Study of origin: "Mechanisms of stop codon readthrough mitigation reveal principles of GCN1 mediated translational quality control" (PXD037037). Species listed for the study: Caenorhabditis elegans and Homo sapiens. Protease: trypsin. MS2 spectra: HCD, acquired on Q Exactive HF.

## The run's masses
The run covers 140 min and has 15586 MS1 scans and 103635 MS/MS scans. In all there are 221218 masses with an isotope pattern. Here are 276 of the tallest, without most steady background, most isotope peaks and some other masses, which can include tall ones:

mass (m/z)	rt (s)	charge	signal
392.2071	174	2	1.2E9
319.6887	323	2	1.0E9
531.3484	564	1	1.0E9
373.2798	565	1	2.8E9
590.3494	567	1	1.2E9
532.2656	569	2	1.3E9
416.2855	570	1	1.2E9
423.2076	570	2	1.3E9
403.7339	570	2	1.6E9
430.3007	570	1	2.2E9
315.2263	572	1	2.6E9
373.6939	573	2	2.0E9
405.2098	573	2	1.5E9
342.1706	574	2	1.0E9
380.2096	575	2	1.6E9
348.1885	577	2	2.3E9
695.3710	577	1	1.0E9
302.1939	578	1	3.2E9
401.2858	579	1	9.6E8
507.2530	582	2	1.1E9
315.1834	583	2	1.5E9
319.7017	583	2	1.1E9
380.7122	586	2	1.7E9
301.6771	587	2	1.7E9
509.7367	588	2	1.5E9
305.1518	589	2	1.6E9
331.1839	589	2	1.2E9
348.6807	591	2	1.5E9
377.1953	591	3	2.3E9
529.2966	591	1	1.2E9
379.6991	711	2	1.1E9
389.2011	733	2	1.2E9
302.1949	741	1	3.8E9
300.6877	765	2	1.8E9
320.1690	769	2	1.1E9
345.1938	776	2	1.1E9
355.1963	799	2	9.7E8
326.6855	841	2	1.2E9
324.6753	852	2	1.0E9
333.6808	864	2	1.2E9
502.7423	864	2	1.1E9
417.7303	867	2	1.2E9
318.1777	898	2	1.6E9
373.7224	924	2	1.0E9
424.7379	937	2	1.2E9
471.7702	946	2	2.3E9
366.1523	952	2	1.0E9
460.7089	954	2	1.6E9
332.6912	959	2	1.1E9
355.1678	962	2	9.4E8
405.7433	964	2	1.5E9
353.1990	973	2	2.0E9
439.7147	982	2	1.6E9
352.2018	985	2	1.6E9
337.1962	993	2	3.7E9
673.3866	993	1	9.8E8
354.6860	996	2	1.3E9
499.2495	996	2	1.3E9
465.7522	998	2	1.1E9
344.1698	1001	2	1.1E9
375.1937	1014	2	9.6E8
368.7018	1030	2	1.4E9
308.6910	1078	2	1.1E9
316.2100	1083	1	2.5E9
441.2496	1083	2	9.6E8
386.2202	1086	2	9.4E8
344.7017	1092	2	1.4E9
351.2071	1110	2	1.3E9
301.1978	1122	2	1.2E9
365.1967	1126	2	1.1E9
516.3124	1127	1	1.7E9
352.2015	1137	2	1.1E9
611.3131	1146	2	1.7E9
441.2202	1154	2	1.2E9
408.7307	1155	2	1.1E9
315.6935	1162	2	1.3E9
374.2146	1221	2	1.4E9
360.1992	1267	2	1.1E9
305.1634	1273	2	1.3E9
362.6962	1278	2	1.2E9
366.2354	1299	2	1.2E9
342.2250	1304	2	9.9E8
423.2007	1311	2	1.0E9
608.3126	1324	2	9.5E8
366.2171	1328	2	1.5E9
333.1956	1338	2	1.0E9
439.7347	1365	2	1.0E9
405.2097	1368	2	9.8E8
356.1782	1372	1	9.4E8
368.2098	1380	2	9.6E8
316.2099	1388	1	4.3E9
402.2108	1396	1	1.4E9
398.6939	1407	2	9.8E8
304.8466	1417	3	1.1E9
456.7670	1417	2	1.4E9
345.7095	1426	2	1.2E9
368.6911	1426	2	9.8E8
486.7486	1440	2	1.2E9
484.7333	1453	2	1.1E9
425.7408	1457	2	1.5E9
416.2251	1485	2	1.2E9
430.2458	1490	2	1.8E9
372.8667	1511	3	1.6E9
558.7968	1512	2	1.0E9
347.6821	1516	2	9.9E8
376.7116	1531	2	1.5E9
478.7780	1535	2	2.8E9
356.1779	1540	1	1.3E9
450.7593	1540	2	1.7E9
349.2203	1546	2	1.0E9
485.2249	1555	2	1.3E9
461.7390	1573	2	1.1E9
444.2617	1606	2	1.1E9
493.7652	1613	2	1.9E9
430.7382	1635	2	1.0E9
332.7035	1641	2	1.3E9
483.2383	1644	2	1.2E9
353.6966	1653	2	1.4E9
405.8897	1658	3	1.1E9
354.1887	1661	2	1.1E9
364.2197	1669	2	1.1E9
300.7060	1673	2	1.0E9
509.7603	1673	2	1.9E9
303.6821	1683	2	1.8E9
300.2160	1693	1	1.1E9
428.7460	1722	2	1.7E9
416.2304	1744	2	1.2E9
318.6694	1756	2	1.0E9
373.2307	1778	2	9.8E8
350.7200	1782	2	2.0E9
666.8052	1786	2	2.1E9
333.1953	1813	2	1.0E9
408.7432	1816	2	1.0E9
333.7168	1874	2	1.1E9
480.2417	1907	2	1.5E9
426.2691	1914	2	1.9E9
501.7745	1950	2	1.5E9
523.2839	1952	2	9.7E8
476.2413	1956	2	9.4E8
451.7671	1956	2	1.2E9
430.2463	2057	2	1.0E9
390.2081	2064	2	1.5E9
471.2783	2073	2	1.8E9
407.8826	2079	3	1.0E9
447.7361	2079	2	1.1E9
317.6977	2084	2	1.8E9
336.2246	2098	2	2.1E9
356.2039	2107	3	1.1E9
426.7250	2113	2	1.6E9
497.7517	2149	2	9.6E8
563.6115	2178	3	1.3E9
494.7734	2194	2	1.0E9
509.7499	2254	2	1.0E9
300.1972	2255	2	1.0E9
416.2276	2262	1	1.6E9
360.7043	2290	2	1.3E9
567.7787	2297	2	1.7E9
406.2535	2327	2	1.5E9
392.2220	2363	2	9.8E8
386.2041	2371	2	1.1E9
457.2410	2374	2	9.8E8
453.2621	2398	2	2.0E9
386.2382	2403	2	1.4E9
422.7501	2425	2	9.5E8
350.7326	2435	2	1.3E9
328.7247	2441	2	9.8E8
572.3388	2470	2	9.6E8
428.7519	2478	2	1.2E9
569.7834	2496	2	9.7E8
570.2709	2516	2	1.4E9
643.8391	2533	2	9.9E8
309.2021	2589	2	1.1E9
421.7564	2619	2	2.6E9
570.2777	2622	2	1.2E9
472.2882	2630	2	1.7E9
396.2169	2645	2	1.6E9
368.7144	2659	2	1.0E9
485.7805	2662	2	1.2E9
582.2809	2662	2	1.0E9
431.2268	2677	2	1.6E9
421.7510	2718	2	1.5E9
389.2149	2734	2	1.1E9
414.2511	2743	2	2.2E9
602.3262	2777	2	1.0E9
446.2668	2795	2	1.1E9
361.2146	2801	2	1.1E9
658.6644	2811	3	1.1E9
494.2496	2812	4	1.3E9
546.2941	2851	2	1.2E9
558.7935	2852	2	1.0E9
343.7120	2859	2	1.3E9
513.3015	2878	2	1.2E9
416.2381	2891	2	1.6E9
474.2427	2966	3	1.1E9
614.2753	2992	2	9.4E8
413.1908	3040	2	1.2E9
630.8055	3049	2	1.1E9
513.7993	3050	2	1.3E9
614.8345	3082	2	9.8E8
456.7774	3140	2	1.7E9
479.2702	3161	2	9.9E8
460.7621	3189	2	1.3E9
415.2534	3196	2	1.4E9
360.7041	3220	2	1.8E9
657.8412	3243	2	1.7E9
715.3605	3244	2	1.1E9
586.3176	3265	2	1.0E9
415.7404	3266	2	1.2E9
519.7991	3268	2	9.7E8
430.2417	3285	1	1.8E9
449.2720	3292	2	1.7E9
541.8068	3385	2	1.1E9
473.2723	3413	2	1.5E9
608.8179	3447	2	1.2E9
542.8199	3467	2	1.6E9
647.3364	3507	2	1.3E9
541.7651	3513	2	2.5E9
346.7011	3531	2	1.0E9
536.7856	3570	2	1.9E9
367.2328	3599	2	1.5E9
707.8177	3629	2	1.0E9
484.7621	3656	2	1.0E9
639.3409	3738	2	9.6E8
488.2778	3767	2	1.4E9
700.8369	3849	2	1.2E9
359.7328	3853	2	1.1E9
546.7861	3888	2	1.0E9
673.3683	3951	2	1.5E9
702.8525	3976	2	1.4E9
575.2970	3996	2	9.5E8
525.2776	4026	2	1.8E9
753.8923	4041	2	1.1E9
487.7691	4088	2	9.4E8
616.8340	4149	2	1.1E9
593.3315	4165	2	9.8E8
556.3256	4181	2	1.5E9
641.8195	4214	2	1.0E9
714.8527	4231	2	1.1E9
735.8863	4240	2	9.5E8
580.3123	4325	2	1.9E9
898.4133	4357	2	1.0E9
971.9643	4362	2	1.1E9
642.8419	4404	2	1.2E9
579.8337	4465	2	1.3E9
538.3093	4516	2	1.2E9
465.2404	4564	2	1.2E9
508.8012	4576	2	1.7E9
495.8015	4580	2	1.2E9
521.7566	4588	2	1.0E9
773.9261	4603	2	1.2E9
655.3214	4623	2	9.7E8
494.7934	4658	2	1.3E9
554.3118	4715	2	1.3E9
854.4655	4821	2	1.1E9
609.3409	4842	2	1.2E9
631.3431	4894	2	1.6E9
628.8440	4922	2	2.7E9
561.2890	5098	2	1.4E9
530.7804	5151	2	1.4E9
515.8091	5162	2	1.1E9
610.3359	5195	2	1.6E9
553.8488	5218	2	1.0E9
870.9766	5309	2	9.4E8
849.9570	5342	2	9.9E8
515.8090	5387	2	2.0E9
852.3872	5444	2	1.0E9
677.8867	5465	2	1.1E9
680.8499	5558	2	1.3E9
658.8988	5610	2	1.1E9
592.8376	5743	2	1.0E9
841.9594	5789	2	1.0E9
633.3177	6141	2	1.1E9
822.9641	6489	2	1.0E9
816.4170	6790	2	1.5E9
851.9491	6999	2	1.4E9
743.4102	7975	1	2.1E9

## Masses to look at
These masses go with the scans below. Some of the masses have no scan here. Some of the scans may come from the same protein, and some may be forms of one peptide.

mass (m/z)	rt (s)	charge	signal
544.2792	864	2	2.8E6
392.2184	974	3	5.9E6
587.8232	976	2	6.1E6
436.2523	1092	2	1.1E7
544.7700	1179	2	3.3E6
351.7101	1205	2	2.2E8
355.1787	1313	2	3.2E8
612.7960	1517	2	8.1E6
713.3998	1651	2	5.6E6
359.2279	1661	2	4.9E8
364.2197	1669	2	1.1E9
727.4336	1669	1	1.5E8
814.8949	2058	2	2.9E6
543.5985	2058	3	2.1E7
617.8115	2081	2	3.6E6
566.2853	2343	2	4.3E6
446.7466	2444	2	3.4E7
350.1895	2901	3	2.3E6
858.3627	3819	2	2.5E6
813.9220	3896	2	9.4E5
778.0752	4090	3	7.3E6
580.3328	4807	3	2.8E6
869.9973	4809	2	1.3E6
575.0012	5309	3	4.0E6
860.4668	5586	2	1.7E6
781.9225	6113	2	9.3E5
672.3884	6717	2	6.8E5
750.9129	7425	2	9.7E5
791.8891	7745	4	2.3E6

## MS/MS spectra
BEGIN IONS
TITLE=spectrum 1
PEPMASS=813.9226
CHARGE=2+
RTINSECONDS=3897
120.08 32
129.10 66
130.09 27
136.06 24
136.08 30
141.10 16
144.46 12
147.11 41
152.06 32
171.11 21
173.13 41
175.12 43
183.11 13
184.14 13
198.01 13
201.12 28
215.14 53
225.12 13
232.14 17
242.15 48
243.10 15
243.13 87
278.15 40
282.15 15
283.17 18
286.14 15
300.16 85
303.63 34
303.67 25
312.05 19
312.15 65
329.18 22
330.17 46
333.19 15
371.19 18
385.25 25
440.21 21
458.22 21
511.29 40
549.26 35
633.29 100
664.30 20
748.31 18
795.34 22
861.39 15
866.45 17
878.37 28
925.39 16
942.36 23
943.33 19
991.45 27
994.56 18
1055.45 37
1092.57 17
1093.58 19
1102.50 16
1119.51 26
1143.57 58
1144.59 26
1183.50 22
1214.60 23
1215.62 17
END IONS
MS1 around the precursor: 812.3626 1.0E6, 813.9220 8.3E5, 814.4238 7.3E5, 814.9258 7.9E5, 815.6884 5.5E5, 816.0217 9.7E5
Identified fragments: y_1-H2O 129.10, y_1-NH3 130.09, y_1 147.11, a_2 215.14, b_2-H2O 225.12, int(GLA) 242.15, b_2 243.13, y_2 278.15, b_3-H2O 282.15, b_3 300.16, int(EGLA) 371.19, int(PK(+57.02)LD) 511.29, y_5 633.29, y_6 748.31, y_7 861.39, b_9 994.56, y_9 1143.57, y_10 1214.60
Ranking:
1. IEGLAPK(+57.02)LDPEEMK	more likely than not, 75%
2. something unlisted	less likely, 25%

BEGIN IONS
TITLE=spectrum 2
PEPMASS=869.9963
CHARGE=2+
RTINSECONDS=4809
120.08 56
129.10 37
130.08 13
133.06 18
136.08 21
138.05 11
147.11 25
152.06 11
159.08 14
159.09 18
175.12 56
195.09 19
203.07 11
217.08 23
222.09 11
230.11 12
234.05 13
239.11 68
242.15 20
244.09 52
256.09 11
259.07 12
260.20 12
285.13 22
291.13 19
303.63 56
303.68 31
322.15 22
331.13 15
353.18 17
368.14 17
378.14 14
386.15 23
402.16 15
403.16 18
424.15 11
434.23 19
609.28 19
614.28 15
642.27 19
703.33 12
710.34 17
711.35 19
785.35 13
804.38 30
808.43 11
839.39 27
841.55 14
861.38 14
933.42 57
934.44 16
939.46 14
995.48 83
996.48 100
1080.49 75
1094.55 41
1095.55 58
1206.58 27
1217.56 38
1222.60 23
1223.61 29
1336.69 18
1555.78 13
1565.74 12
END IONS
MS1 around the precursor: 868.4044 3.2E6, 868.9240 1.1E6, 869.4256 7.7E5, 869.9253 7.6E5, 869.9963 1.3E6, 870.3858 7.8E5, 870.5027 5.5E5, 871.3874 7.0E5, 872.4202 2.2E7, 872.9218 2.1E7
Identified fragments: y_1-H2O 129.10, y_1-NH3 130.08, y_1 147.11, b_2 239.11, y_2 260.20, b_3-CH4SO 322.15, b_3-H2O 368.14, b_3 386.15, b_7 785.35, y_7 841.55
Ranking:
1. THM(+15.99)LTNAILVQQIIK	highly likely, 90%
Probable second peptide in the scan: ASDQLQVGVEFEASTR, charge 2, m/z 868.93; its peaks: b_2 159.08, y_1 175.12, b_4 402.16, y_6 710.34, y_7 839.39, y_9 995.48, y_10 1094.55, y_11 1222.60

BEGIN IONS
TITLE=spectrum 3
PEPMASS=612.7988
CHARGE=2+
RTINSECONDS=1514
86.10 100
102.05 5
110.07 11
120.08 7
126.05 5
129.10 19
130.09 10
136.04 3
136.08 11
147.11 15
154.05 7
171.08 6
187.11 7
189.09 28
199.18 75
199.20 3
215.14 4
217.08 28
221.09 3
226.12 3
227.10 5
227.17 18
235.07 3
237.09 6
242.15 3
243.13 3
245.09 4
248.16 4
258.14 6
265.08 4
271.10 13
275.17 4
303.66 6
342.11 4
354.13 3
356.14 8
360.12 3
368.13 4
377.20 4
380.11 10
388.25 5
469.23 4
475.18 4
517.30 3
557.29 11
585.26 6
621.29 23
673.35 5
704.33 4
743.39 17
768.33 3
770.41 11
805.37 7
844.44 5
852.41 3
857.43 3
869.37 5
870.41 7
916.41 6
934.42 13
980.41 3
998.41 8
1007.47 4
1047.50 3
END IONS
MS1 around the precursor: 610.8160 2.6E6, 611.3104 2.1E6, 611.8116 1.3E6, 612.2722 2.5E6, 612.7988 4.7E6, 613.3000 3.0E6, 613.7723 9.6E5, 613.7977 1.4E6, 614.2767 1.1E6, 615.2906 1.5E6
Identified fragments: immonium L/I 86.10, immonium E 102.05, y_1-H2O 129.10, y_1-NH3 130.09, y_1 147.11, a_2 199.18, int(IE-CO) 215.14, b_2 227.17, int(IE) 243.13, int(M(+15.99)P) 245.09, y_2-H2O 258.14, y_3 377.20, int(ETM(+15.99)P) 475.18, y_5-CH4SO 557.29, y_5 621.29, y_6-CH4SO 704.33, y_6 768.33, y_7-CH4SO 805.37, y_7 869.37, y_8-CH4SO 934.42, y_8-H2O 980.41, y_8 998.41, y_9-CH4SO 1047.50
Ranking:
1. IIETM(+15.99)PM(+15.99)TEK	highly likely, 90%

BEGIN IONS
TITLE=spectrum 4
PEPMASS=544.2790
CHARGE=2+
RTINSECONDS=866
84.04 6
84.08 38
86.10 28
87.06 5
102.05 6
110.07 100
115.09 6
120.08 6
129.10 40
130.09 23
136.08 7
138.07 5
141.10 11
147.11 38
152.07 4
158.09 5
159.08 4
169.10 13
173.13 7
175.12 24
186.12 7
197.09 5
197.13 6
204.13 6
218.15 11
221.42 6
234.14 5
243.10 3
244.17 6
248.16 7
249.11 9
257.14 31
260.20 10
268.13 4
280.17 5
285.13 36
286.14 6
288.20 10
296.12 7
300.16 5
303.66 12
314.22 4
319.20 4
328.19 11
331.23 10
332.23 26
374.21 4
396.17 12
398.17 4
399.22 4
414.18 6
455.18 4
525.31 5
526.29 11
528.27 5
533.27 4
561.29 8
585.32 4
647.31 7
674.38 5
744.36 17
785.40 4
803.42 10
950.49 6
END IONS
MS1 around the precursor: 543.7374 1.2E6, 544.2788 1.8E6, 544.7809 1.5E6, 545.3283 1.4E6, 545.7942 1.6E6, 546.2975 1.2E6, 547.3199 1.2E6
Identified fragments: immonium E-H2O 84.04, immonium K-NH3 84.08, immonium L/I 86.10, immonium E 102.05, immonium H 110.07, immonium F 120.08, y_1-H2O 129.10, y_1-NH3 130.09, y_1 147.11, a_2 257.14, b_2 285.13, int(ELG) 300.16, y_2 332.23, b_3-H2O 396.17, b_3 414.18, y_5 561.29, y_6 674.38, y_7-H2O 785.40, y_7 803.42, y_8 950.49
Ranking:
1. HFELGGDK(+57.02)K	more likely than not, 75%
2. something unlisted	less likely, 25%

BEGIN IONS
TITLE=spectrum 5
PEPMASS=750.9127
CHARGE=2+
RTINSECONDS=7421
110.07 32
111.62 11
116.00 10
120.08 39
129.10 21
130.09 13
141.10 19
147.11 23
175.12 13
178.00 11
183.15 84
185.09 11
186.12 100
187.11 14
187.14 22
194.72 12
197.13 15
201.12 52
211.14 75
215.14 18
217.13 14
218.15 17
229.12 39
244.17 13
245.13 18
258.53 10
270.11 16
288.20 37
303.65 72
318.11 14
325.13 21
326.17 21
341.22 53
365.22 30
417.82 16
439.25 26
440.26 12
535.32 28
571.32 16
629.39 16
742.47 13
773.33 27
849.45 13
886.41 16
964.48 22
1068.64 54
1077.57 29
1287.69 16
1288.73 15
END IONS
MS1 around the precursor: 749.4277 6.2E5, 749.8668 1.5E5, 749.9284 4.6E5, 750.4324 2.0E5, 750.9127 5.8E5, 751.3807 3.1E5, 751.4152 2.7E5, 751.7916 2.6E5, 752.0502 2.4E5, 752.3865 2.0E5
Identified fragments: immonium F 120.08, y_1-H2O 129.10, y_1-NH3 130.09, y_1 147.11, a_2 186.12, y_2-NH3 201.12, y_2 218.15, y_3 365.22, int(PLLD) 439.25, y_5 535.32, y_7 849.45, y_8 964.48, y_9 1077.57, y_11 1287.69
Ranking:
1. NVPLLDWQGIFAK	almost certain, 99%

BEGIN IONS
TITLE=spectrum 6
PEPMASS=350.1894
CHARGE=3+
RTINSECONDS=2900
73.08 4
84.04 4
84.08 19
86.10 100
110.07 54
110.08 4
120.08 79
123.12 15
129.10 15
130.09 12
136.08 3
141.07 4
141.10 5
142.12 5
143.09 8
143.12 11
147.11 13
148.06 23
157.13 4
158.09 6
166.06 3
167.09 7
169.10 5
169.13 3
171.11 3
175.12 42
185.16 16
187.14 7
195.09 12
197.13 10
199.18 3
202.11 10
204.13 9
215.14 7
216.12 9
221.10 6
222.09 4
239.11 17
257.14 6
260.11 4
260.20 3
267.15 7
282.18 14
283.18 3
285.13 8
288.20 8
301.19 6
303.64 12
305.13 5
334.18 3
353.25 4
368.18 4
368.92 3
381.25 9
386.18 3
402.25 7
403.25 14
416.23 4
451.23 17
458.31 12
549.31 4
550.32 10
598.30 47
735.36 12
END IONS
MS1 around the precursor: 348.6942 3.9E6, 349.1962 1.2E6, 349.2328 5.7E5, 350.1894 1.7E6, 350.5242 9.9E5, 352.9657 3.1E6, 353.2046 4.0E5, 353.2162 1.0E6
Identified fragments: immonium E-H2O 84.04, immonium L/I 86.10, immonium H 110.07, immonium F 120.08, y_1-NH3 158.09, y_1 175.12, a_2 185.16, int(LT-CO) 187.14, int(LT-H2O) 197.13, int(LT) 215.14, int(TH-H2O) 221.10, int(TH) 239.11, int(HF-CO) 257.14, int(HF) 285.13, y_5++ 368.18, int(THF) 386.18, y_3 451.23, y_4 598.30, y_5 735.36
Ranking:
1. VLTHFFER	almost certain, 99%

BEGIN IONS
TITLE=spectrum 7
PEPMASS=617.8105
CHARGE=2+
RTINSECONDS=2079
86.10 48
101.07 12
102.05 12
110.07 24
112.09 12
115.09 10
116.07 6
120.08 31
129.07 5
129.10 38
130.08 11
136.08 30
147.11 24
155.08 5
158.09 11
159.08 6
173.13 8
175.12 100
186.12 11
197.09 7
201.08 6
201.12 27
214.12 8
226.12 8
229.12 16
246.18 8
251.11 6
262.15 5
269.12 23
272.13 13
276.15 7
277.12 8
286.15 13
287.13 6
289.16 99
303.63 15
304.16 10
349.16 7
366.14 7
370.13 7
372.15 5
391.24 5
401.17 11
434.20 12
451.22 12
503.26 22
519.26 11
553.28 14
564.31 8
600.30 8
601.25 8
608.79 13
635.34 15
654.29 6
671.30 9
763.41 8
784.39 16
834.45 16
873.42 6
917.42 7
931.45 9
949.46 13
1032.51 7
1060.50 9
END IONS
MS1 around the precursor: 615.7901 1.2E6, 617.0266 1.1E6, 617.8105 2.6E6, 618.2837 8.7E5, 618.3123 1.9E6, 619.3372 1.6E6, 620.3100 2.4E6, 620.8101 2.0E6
Identified fragments: immonium L/I 86.10, immonium Q 101.07, a_1 102.05, immonium R-NH3 112.09, immonium F 120.08, y_1-NH3 158.09, y_1 175.12, b_2-NH3 269.12, int(RD) 272.13, int(FE) 277.12, b_2 286.15, y_2-NH3 287.13, y_2 304.16, b_3 401.17, y_3-NH3 434.20, y_3 451.22, y_9++ 553.28, y_4 564.31, precursor-H2O++ 608.79, y_5 635.34, b_6-NH3 654.29, b_6 671.30, y_6 763.41, b_7 784.39, y_7 834.45, b_8 931.45, y_8 949.46, b_9 1060.50
Ranking:
1. ERDAQAIFER	almost certain, 99%

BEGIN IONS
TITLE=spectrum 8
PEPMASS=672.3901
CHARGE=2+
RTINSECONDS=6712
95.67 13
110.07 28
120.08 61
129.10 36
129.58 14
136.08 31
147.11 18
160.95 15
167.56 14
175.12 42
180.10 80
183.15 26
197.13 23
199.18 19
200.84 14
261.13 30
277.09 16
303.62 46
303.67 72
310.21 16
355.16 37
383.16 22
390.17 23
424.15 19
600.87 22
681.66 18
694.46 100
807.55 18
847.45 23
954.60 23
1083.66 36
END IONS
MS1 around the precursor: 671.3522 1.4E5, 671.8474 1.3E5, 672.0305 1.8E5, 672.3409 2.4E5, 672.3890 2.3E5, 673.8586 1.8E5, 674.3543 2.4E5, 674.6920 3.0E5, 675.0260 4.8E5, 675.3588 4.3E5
Identified fragments: immonium F 120.08, y_1 175.12, b_2-CH4SO 197.13, b_2 261.13, int(LPV) 310.21, b_3 390.17, int(M(+15.99)EF) 424.15, y_6 694.46, y_9 1083.66
Ranking:
1. IM(+15.99)EFLPVLLPR	almost certain, 99%

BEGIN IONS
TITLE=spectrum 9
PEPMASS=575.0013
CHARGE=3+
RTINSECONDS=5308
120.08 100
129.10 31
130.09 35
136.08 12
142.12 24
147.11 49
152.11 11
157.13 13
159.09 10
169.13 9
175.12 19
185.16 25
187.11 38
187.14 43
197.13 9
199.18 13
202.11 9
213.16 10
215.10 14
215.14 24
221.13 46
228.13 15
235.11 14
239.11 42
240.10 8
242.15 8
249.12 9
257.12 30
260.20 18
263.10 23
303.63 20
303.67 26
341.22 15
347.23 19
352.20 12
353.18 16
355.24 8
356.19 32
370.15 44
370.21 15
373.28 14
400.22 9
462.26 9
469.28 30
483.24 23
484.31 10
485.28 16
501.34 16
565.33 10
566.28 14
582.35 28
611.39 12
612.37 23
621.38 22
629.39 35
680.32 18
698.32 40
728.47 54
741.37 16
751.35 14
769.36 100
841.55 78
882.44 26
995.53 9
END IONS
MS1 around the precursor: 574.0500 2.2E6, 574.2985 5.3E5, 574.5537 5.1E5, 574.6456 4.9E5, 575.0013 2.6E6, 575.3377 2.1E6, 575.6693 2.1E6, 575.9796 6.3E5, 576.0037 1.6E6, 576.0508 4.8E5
Against scan 2, the neutral mass is about 16.00 Da lighter. Shared peaks include scan 2's b_2, y_1, y_2 and y_7. Shifted by that mass: scan 2's b_3 to 370.15, b_7 to 769.36.
Identified fragments: y_1-H2O 129.10, y_1-NH3 130.09, y_1 147.11, int(LV-CO) 185.16, y_3++ 187.14, int(LT-H2O) 197.13, int(LV) 213.16, int(LT) 215.14, int(VQ) 228.13, b_2 239.11, int(QI) 242.15, int(QQ) 257.12, y_2 260.20, int(LVQ) 341.22, int(QII) 355.24, int(VQQ) 356.19, b_3 370.15, int(QQI) 370.21, y_3 373.28, int(LTNA) 400.22, int(LVQQ) 469.28, b_4 483.24, y_4-NH3 484.31, y_4 501.34, b_5-H2O 566.28, y_5-NH3 612.37, y_5 629.39, b_6-H2O 680.32, b_6 698.32, y_6 728.47, a_7 741.37, b_7-H2O 751.35, b_7 769.36, y_7 841.55, b_8 882.44, b_9 995.53
Ranking:
1. THMLTNAILVQQIIK	almost certain, 99%

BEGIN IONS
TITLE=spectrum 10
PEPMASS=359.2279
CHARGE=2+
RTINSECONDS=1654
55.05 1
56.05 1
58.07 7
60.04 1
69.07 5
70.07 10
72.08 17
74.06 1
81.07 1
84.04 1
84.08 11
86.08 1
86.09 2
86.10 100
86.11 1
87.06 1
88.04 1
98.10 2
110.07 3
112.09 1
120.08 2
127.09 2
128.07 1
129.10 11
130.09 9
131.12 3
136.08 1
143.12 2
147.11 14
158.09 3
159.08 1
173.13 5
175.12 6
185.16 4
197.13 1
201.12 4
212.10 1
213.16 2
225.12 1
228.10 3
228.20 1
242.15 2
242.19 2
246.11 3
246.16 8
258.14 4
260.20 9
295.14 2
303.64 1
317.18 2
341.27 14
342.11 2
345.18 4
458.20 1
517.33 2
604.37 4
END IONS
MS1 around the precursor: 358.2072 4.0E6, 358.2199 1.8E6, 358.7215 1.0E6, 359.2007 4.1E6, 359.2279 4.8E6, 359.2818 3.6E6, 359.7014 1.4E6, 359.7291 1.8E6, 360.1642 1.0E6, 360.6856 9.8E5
Identified fragments: immonium S 60.04, immonium V 72.08, immonium K-NH3 84.08, immonium L/I 86.10, y_1-H2O 129.10, y_1-NH3 130.09, y_1 147.11, int(SA) 159.08, a_2 173.13, int(VL-CO) 185.16, b_2 201.12, int(VL) 213.16, int(SSA-H2O) 228.10, y_2-H2O 242.19, int(SSA) 246.11, int(SAV) 258.14, y_2 260.20, int(SSAV) 345.18, y_5 517.33, y_6 604.37
Ranking:
1. ISSAVLK	less likely, 30%
2. LSVGTLK	less likely, 25%
3. something unlisted	about even, 45%

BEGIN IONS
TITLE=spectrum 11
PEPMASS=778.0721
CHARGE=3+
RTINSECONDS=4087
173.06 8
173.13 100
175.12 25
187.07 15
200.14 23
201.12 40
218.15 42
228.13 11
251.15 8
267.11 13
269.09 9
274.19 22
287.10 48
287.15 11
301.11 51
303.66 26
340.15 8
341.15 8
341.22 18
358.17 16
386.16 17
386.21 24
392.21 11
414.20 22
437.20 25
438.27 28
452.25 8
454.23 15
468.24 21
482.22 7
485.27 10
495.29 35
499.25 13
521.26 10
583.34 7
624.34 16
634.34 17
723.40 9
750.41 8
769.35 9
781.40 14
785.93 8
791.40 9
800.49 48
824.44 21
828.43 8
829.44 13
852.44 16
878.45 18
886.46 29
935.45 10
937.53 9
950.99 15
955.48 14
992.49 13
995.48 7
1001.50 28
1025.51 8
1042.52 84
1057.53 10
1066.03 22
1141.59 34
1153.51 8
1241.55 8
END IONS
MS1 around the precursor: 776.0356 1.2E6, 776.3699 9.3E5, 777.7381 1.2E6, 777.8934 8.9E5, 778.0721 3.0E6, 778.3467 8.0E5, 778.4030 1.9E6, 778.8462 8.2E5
Identified fragments: b_2 173.06, y_2-H2O 200.14, y_2-NH3 201.12, y_2 218.15, b_3-H2O 269.09, b_3 287.10, a_4 358.17, b_4 386.16, b_5-NH3 482.22, b_5 499.25, int(PTASLI) 583.34, y_8 800.49, b_8 878.45, b_17-H2O++ 935.45, y_9 937.53, b_18-NH3++ 992.49, b_19++ 1057.53, b_10 1153.51
Ranking:
1. DGNVLLHEM(+15.99)QIQHPTASLIAK selected as M+1	highly likely, 85%
2. something unlisted	less likely, 15%

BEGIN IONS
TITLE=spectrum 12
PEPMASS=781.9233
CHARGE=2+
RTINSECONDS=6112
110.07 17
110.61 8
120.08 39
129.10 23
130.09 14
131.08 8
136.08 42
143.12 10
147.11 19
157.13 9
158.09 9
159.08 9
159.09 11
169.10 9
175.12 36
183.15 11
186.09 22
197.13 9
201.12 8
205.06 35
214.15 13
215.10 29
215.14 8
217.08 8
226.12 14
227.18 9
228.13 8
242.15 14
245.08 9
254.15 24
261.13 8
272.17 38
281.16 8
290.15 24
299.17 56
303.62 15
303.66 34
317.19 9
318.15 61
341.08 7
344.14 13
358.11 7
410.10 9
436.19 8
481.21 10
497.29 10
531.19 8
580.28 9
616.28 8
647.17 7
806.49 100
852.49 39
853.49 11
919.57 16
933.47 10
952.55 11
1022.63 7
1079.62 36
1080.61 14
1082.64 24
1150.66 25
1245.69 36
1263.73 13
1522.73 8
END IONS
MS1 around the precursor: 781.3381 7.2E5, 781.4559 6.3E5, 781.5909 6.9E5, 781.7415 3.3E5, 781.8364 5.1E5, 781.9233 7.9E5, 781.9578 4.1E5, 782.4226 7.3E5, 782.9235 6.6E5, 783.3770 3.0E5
Identified fragments: immonium Y 136.08, y_1-NH3 158.09, y_1 175.12, b_2 205.06, int(GPA) 226.12, b_3-CH4SO 254.15, y_2 272.17, a_3 290.15, b_3 318.15, b_4 481.21, y_5 497.29, b_5-CH4SO 580.28, y_8 806.49, y_9 919.57, y_10 1082.64, y_11 1245.69
Ranking:
1. M(+15.99)GIYYIPVLGPAPR	almost certain, 99%

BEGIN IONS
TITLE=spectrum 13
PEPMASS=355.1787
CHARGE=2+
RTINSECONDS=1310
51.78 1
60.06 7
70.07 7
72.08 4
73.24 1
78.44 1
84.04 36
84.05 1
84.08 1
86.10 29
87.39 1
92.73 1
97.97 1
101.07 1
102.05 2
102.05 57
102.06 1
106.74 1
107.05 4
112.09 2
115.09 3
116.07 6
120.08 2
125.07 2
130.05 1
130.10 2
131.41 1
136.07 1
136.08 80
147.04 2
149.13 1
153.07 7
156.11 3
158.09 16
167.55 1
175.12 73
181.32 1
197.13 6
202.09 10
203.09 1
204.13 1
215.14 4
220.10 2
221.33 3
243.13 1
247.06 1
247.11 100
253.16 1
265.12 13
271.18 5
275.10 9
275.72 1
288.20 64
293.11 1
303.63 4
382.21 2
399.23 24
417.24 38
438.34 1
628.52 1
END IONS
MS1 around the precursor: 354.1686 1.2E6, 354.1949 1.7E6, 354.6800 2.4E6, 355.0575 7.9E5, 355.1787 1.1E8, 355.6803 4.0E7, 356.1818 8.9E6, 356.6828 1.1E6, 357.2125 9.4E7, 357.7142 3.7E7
Identified fragments: none
Ranking: unidentified

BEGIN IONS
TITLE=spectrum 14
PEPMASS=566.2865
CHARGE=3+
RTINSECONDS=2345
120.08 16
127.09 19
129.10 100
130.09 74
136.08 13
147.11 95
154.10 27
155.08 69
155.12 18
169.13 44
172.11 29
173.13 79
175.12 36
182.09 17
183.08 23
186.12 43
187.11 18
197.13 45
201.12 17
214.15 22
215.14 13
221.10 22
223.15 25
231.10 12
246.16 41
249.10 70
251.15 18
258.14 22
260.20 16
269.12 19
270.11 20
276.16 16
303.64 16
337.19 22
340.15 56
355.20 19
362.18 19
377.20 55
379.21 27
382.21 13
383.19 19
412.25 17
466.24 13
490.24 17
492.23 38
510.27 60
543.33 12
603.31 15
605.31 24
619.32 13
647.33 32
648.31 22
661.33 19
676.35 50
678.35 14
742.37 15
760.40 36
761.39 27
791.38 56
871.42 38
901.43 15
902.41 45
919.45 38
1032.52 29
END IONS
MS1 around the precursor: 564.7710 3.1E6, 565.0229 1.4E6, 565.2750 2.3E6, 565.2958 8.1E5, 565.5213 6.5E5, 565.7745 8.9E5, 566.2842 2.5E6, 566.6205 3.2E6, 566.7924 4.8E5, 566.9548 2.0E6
Identified fragments: y_1-H2O 129.10, y_1-NH3 130.09, y_1 147.11, a_2 172.11, int(SI-CO) 173.13, b_2-H2O 182.09, b_2-NH3 183.08, int(SI) 201.12, int(HI-CO) 223.15, int(TE) 231.10, int(HI) 251.15, y_2-H2O 258.14, b_3-H2O 269.12, b_3-NH3 270.11, y_2 276.16, y_3 377.20, int(IQH) 379.21, b_4-H2O 382.21, b_4-NH3 383.19, int(SIQH) 466.24, y_4 492.23, b_5-H2O 510.27, b_11++ 603.31, y_5 605.31, b_6-H2O 647.33, b_6-NH3 648.31, y_6 676.35, b_7-H2O 760.40, b_7-NH3 761.39, y_7 791.38, y_8-H2O 901.43, y_8-NH3 902.41, y_9 1032.52
Ranking:
1. QASIQHIQN(+0.98)AIDTEK	almost certain, 99%

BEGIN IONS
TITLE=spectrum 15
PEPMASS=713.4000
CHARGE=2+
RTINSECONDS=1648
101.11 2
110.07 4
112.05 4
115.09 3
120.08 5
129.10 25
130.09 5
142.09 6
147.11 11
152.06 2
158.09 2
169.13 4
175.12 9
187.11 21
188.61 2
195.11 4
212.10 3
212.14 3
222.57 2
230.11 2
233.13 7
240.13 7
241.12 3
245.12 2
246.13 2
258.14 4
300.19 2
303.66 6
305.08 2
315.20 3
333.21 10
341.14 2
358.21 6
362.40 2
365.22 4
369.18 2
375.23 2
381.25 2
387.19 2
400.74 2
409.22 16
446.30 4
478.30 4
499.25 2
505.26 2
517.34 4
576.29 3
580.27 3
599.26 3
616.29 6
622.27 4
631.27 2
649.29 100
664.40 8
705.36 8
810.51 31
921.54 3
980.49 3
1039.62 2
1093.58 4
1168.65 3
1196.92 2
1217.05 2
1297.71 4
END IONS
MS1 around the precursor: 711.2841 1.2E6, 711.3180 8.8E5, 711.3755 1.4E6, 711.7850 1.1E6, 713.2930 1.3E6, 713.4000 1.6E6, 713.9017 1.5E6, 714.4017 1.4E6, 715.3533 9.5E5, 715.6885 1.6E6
Identified fragments: a_1 101.11, y_1-H2O 129.10, y_1-NH3 130.09, y_1 147.11, b_2-H2O 240.13, b_2-NH3 241.12, b_2 258.14, b_3-H2O 369.18, b_3 387.19, y_9 1039.62, y_10 1168.65, y_11 1297.71
Ranking:
1. KEEIPVQEKTPK	more likely than not, 65%
2. something unlisted	less likely, 35%

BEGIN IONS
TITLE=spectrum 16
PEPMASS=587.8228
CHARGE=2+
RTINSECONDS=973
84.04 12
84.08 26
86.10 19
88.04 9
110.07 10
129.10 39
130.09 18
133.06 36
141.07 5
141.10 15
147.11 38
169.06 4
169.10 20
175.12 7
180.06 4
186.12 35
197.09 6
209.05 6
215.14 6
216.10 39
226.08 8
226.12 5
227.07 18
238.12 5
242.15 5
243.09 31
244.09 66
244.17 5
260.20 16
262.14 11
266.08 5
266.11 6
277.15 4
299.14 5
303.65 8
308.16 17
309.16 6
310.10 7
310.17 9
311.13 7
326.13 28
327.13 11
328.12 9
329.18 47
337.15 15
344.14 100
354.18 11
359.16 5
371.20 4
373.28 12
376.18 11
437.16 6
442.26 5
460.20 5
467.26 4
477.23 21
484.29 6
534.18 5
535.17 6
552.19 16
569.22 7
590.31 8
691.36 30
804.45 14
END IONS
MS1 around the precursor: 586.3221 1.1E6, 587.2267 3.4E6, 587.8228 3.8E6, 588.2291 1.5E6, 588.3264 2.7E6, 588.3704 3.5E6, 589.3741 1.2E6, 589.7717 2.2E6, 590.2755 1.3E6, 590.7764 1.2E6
Identified fragments: immonium Q-NH3 84.04, immonium K-NH3 84.08, immonium L/I 86.10, immonium D 88.04, y_1-H2O 129.10, y_1-NH3 130.09, y_1 147.11, b_2-NH3 226.08, y_2 262.14, int(ITN) 329.18, b_3-NH3 354.18, y_3-NH3 359.16, b_3 371.20, y_3 376.18, y_4-NH3 460.20, b_4-NH3 467.26, y_4 477.23, b_4 484.29, y_5 590.31, y_6 691.36, y_7 804.45
Ranking:
1. QNKITITNDK	almost certain, 99%

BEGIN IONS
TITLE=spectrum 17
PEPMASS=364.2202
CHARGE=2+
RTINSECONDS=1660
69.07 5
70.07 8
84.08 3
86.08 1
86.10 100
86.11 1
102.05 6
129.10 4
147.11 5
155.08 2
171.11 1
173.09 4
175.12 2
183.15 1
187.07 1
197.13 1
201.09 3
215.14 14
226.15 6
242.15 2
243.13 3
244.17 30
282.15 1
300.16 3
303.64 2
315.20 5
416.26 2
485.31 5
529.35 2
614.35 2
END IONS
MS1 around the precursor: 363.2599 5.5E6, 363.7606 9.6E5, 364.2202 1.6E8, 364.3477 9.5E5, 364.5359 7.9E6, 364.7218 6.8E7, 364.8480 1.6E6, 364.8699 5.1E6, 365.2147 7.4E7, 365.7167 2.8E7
Identified fragments: immonium P 70.07, immonium K-NH3 84.08, immonium L/I 86.10, immonium E 102.05, y_1-H2O 129.10, y_1 147.11, int(GL) 171.11, int(EG) 187.07, a_2 215.14, y_2-H2O 226.15, int(GLA) 242.15, b_2 243.13, y_2 244.17, b_3-H2O 282.15, b_3 300.16, y_3 315.20, y_5 485.31, y_6 614.35
Ranking:
1. IEGLAPK	almost certain, 99%

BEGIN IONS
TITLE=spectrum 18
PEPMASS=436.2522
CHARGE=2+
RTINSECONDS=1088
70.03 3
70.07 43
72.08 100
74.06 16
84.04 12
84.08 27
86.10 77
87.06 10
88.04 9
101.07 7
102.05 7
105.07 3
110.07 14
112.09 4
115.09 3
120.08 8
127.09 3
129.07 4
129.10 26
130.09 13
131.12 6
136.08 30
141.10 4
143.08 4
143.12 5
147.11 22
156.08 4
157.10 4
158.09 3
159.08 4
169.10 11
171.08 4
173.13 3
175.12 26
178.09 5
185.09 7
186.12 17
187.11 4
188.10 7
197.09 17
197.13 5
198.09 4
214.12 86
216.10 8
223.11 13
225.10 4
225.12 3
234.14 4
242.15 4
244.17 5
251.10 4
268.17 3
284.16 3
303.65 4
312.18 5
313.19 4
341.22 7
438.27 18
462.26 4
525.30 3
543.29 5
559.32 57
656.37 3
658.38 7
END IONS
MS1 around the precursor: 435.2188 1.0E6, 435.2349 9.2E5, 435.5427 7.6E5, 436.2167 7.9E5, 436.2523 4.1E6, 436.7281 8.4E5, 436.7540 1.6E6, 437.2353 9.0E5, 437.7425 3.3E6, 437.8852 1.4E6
Identified fragments: immonium P 70.07, immonium V 72.08, immonium T 74.06, immonium N 87.06, immonium R-NH3 112.09, y_1-NH3 158.09, y_1 175.12, a_2 186.12, b_2-NH3 197.09, int(VP) 197.13, b_2 214.12, int(PK(+58.01)) 284.16, b_3 313.19, y_3 462.26, y_4 559.32, y_5 658.38
Ranking:
1. VNVPK(+58.01)TR	less likely, 25%
2. something unlisted	more likely than not, 75%

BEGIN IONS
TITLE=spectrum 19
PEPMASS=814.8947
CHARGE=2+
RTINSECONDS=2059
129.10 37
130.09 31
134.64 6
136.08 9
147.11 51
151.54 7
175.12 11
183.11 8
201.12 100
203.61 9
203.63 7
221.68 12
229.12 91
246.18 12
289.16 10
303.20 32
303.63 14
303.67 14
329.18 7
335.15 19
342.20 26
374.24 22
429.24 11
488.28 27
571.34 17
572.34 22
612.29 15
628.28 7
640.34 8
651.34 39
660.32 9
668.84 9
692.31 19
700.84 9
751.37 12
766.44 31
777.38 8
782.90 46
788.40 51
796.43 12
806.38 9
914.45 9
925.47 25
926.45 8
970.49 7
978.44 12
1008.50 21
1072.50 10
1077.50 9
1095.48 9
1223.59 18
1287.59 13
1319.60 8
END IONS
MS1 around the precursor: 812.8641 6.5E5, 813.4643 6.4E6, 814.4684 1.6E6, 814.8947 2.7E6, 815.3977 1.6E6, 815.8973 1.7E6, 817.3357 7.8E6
Identified fragments: y_1-H2O 129.10, y_1-NH3 130.09, immonium Y 136.08, y_1 147.11, a_2 201.12, b_2 229.12, y_2 246.18, y_3 303.20, int(LSQ) 329.18, b_3 342.20, y_4 374.24, b_4 429.24, y_5 488.28, b_10++ 628.28, y_6 651.34, y_12-CH4SO++ 668.84, b_12++ 692.31, y_12++ 700.84, b_7-CH4SO 777.38, precursor-CH4SO++ 782.90, y_7 788.40, precursor-NH3++ 806.38, b_8-CH4SO 914.45, y_8 925.47, b_8 978.44, y_9-CH4SO 1008.50, y_9 1072.50, y_11-CH4SO 1223.59, y_11 1287.59, b_12-CH4SO 1319.60
Ranking:
1. DLLSQM(+15.99)HHYNAGVK	almost certain, 99%

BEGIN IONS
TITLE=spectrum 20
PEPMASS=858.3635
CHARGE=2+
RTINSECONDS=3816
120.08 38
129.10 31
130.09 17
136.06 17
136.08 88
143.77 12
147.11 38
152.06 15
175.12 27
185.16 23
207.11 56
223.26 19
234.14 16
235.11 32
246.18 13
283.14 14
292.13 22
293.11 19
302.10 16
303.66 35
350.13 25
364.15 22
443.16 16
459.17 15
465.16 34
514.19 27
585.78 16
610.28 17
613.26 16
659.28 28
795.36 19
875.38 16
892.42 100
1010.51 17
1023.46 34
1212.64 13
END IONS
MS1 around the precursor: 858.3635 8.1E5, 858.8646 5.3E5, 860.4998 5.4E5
Identified fragments: immonium F 120.08, y_1-H2O 129.10, y_1-NH3 130.09, immonium Y 136.08, y_1 147.11, a_2 207.11, y_2 234.14, b_2 235.11, int(PGQ) 283.14, int(ADD) 302.10, b_3 350.13, int(DDID) 459.17, b_4 465.16, y_5 610.28, int(PGQNFD) 659.28, y_7 795.36, y_8 892.42, y_9 1023.46
Ranking:
1. YADDIDMPGQNFDSK	almost certain, 99%

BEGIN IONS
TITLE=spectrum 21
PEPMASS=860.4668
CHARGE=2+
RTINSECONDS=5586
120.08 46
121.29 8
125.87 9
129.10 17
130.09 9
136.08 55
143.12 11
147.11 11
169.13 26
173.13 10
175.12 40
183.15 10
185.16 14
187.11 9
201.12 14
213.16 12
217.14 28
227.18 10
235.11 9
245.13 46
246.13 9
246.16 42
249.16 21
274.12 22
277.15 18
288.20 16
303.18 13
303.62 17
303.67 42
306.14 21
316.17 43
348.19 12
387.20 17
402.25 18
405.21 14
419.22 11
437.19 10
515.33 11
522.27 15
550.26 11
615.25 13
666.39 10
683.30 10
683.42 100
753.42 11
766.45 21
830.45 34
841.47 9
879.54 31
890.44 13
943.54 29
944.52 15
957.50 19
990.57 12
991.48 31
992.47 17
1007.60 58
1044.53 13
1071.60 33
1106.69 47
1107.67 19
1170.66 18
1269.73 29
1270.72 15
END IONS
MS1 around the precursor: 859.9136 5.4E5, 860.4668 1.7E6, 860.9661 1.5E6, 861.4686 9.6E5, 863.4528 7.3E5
Identified fragments: immonium Y 136.08, y_1 175.12, a_2 217.14, b_2 245.13, int(MAA) 274.12, y_2 303.18, int(AAY) 306.14, b_3 316.17, b_4 387.20, y_3 402.25, int(AAYV) 405.21, int(MAAY) 437.19, y_4 515.33, a_5 522.27, b_5 550.26, y_6-NH3 666.39, y_6 683.42, y_7-CH4SO 766.45, y_7 830.45, y_8-CH4SO 879.54, y_8 943.54, y_9-CH4SO 1007.60, y_9 1071.60, y_10 1170.66, y_11-CH4SO 1269.73
Ranking:
1. LMAAYVQLM(+15.99)PALVQR	almost certain, 99%

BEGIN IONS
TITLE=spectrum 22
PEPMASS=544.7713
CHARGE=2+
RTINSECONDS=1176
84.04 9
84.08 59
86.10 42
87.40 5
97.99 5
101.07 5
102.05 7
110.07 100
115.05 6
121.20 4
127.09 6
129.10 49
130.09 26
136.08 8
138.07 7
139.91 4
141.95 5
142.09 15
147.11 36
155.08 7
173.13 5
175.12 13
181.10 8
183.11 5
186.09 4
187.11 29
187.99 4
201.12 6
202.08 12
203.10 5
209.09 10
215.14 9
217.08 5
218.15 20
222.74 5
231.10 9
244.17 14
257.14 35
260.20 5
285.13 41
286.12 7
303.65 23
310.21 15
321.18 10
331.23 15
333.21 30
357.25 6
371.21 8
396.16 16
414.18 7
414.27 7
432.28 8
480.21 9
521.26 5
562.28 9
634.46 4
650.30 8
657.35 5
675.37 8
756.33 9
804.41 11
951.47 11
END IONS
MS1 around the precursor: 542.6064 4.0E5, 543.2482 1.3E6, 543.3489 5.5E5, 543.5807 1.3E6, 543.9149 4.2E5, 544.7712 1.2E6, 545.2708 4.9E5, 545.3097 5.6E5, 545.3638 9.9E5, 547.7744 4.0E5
Identified fragments: immonium E-H2O 84.04, immonium K-NH3 84.08, immonium L/I 86.10, immonium E 102.05, immonium H 110.07, int(GG) 115.05, y_1-H2O 129.10, y_1-NH3 130.09, y_1 147.11, a_2 257.14, b_2 285.13, y_2 333.21, b_3-H2O 396.16, b_3 414.18, y_5 562.28, y_6-H2O 657.35, y_6 675.37, b_7 756.33, y_7 804.41, y_8 951.47
Ranking:
1. HFELGGDK(+58.01)K	more likely than not, 75%
2. something unlisted	less likely, 25%

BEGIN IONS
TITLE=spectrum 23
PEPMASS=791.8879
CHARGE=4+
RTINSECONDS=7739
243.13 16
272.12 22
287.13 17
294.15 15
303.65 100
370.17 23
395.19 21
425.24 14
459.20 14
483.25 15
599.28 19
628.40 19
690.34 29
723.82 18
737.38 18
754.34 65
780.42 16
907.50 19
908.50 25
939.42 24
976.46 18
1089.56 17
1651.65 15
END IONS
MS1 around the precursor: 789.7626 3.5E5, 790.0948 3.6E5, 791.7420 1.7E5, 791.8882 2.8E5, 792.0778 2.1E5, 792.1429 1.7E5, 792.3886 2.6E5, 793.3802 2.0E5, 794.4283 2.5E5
Identified fragments: int(TGQ) 287.13, y_2 294.15, b_4 370.17, y_3 395.19, b_5 483.25, y_6-CH4SO 690.34, y_6 754.34, y_8 939.42, y_20-NH3++ 976.46
Ranking:
1. SNPAIQAAIDLTAGAAGGTAC(+57.02)VLTGQPFDTM(+15.99)K selected as M+1	about even, 55%
2. something unlisted	about even, 45%

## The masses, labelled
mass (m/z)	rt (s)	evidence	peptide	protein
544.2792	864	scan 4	HFELGGDK(+57.02)K (uncertain)	RPL36A (or a close relative), if the peptide is right
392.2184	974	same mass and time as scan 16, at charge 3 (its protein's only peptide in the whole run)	QNKITITNDK	hsp-1 (rests on one peptide)
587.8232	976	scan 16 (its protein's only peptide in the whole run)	QNKITITNDK	hsp-1 (rests on one peptide)
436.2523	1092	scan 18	VNVPK(+58.01)TR (only a guess)	RPL36A (or a close relative), if the peptide is right
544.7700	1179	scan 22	HFELGGDK(+58.01)K (uncertain)	RPL36A (or a close relative), if the peptide is right
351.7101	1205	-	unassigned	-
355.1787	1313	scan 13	unassigned	-
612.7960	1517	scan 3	IIETM(+15.99)PM(+15.99)TEK	ACBD5
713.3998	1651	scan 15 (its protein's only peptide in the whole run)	KEEIPVQEKTPK (uncertain)	RAD51AP1, if the peptide is right (rests on one peptide)
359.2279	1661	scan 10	ISSAVLK (only a guess)	-
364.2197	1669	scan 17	IEGLAPK	TOMM5
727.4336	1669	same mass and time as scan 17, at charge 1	IEGLAPK	TOMM5
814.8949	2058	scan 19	DLLSQM(+15.99)HHYNAGVK	TEX10
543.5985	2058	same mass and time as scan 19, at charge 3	DLLSQM(+15.99)HHYNAGVK	TEX10
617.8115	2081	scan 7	ERDAQAIFER	RNF113A
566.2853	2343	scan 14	QASIQHIQN(+0.98)AIDTEK	ATP5PB
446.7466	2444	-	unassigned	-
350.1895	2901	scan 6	VLTHFFER	PM20D2
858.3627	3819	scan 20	YADDIDMPGQNFDSK	SLU7
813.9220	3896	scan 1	IEGLAPK(+57.02)LDPEEMK (uncertain)	TOMM5, if the peptide is right
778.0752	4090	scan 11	DGNVLLHEM(+15.99)QIQHPTASLIAK selected as M+1	CCT6A
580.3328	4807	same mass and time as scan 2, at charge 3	THM(+15.99)LTNAILVQQIIK	TEX10
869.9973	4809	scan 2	THM(+15.99)LTNAILVQQIIK	TEX10
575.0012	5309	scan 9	THMLTNAILVQQIIK	TEX10
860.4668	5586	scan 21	LMAAYVQLM(+15.99)PALVQR	TIMM10B
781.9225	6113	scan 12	M(+15.99)GIYYIPVLGPAPR	NOL10
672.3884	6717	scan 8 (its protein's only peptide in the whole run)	IM(+15.99)EFLPVLLPR	HELB (rests on one peptide)
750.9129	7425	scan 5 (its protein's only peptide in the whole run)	NVPLLDWQGIFAK	ERVMER34-1 (rests on one peptide)
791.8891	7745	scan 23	SNPAIQAAIDLTAGAAGGTAC(+57.02)VLTGQPFDTM(+15.99)K selected as M+1 (uncertain)	SLC25A15, if the peptide is right

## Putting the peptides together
- Scans 2, 9 and 19: 2 peptides of Testis-expressed protein 10 (TEX10, Q9NXF1, Homo sapiens). These scans cover residues 61-74 and 875-889 of its 929 residues.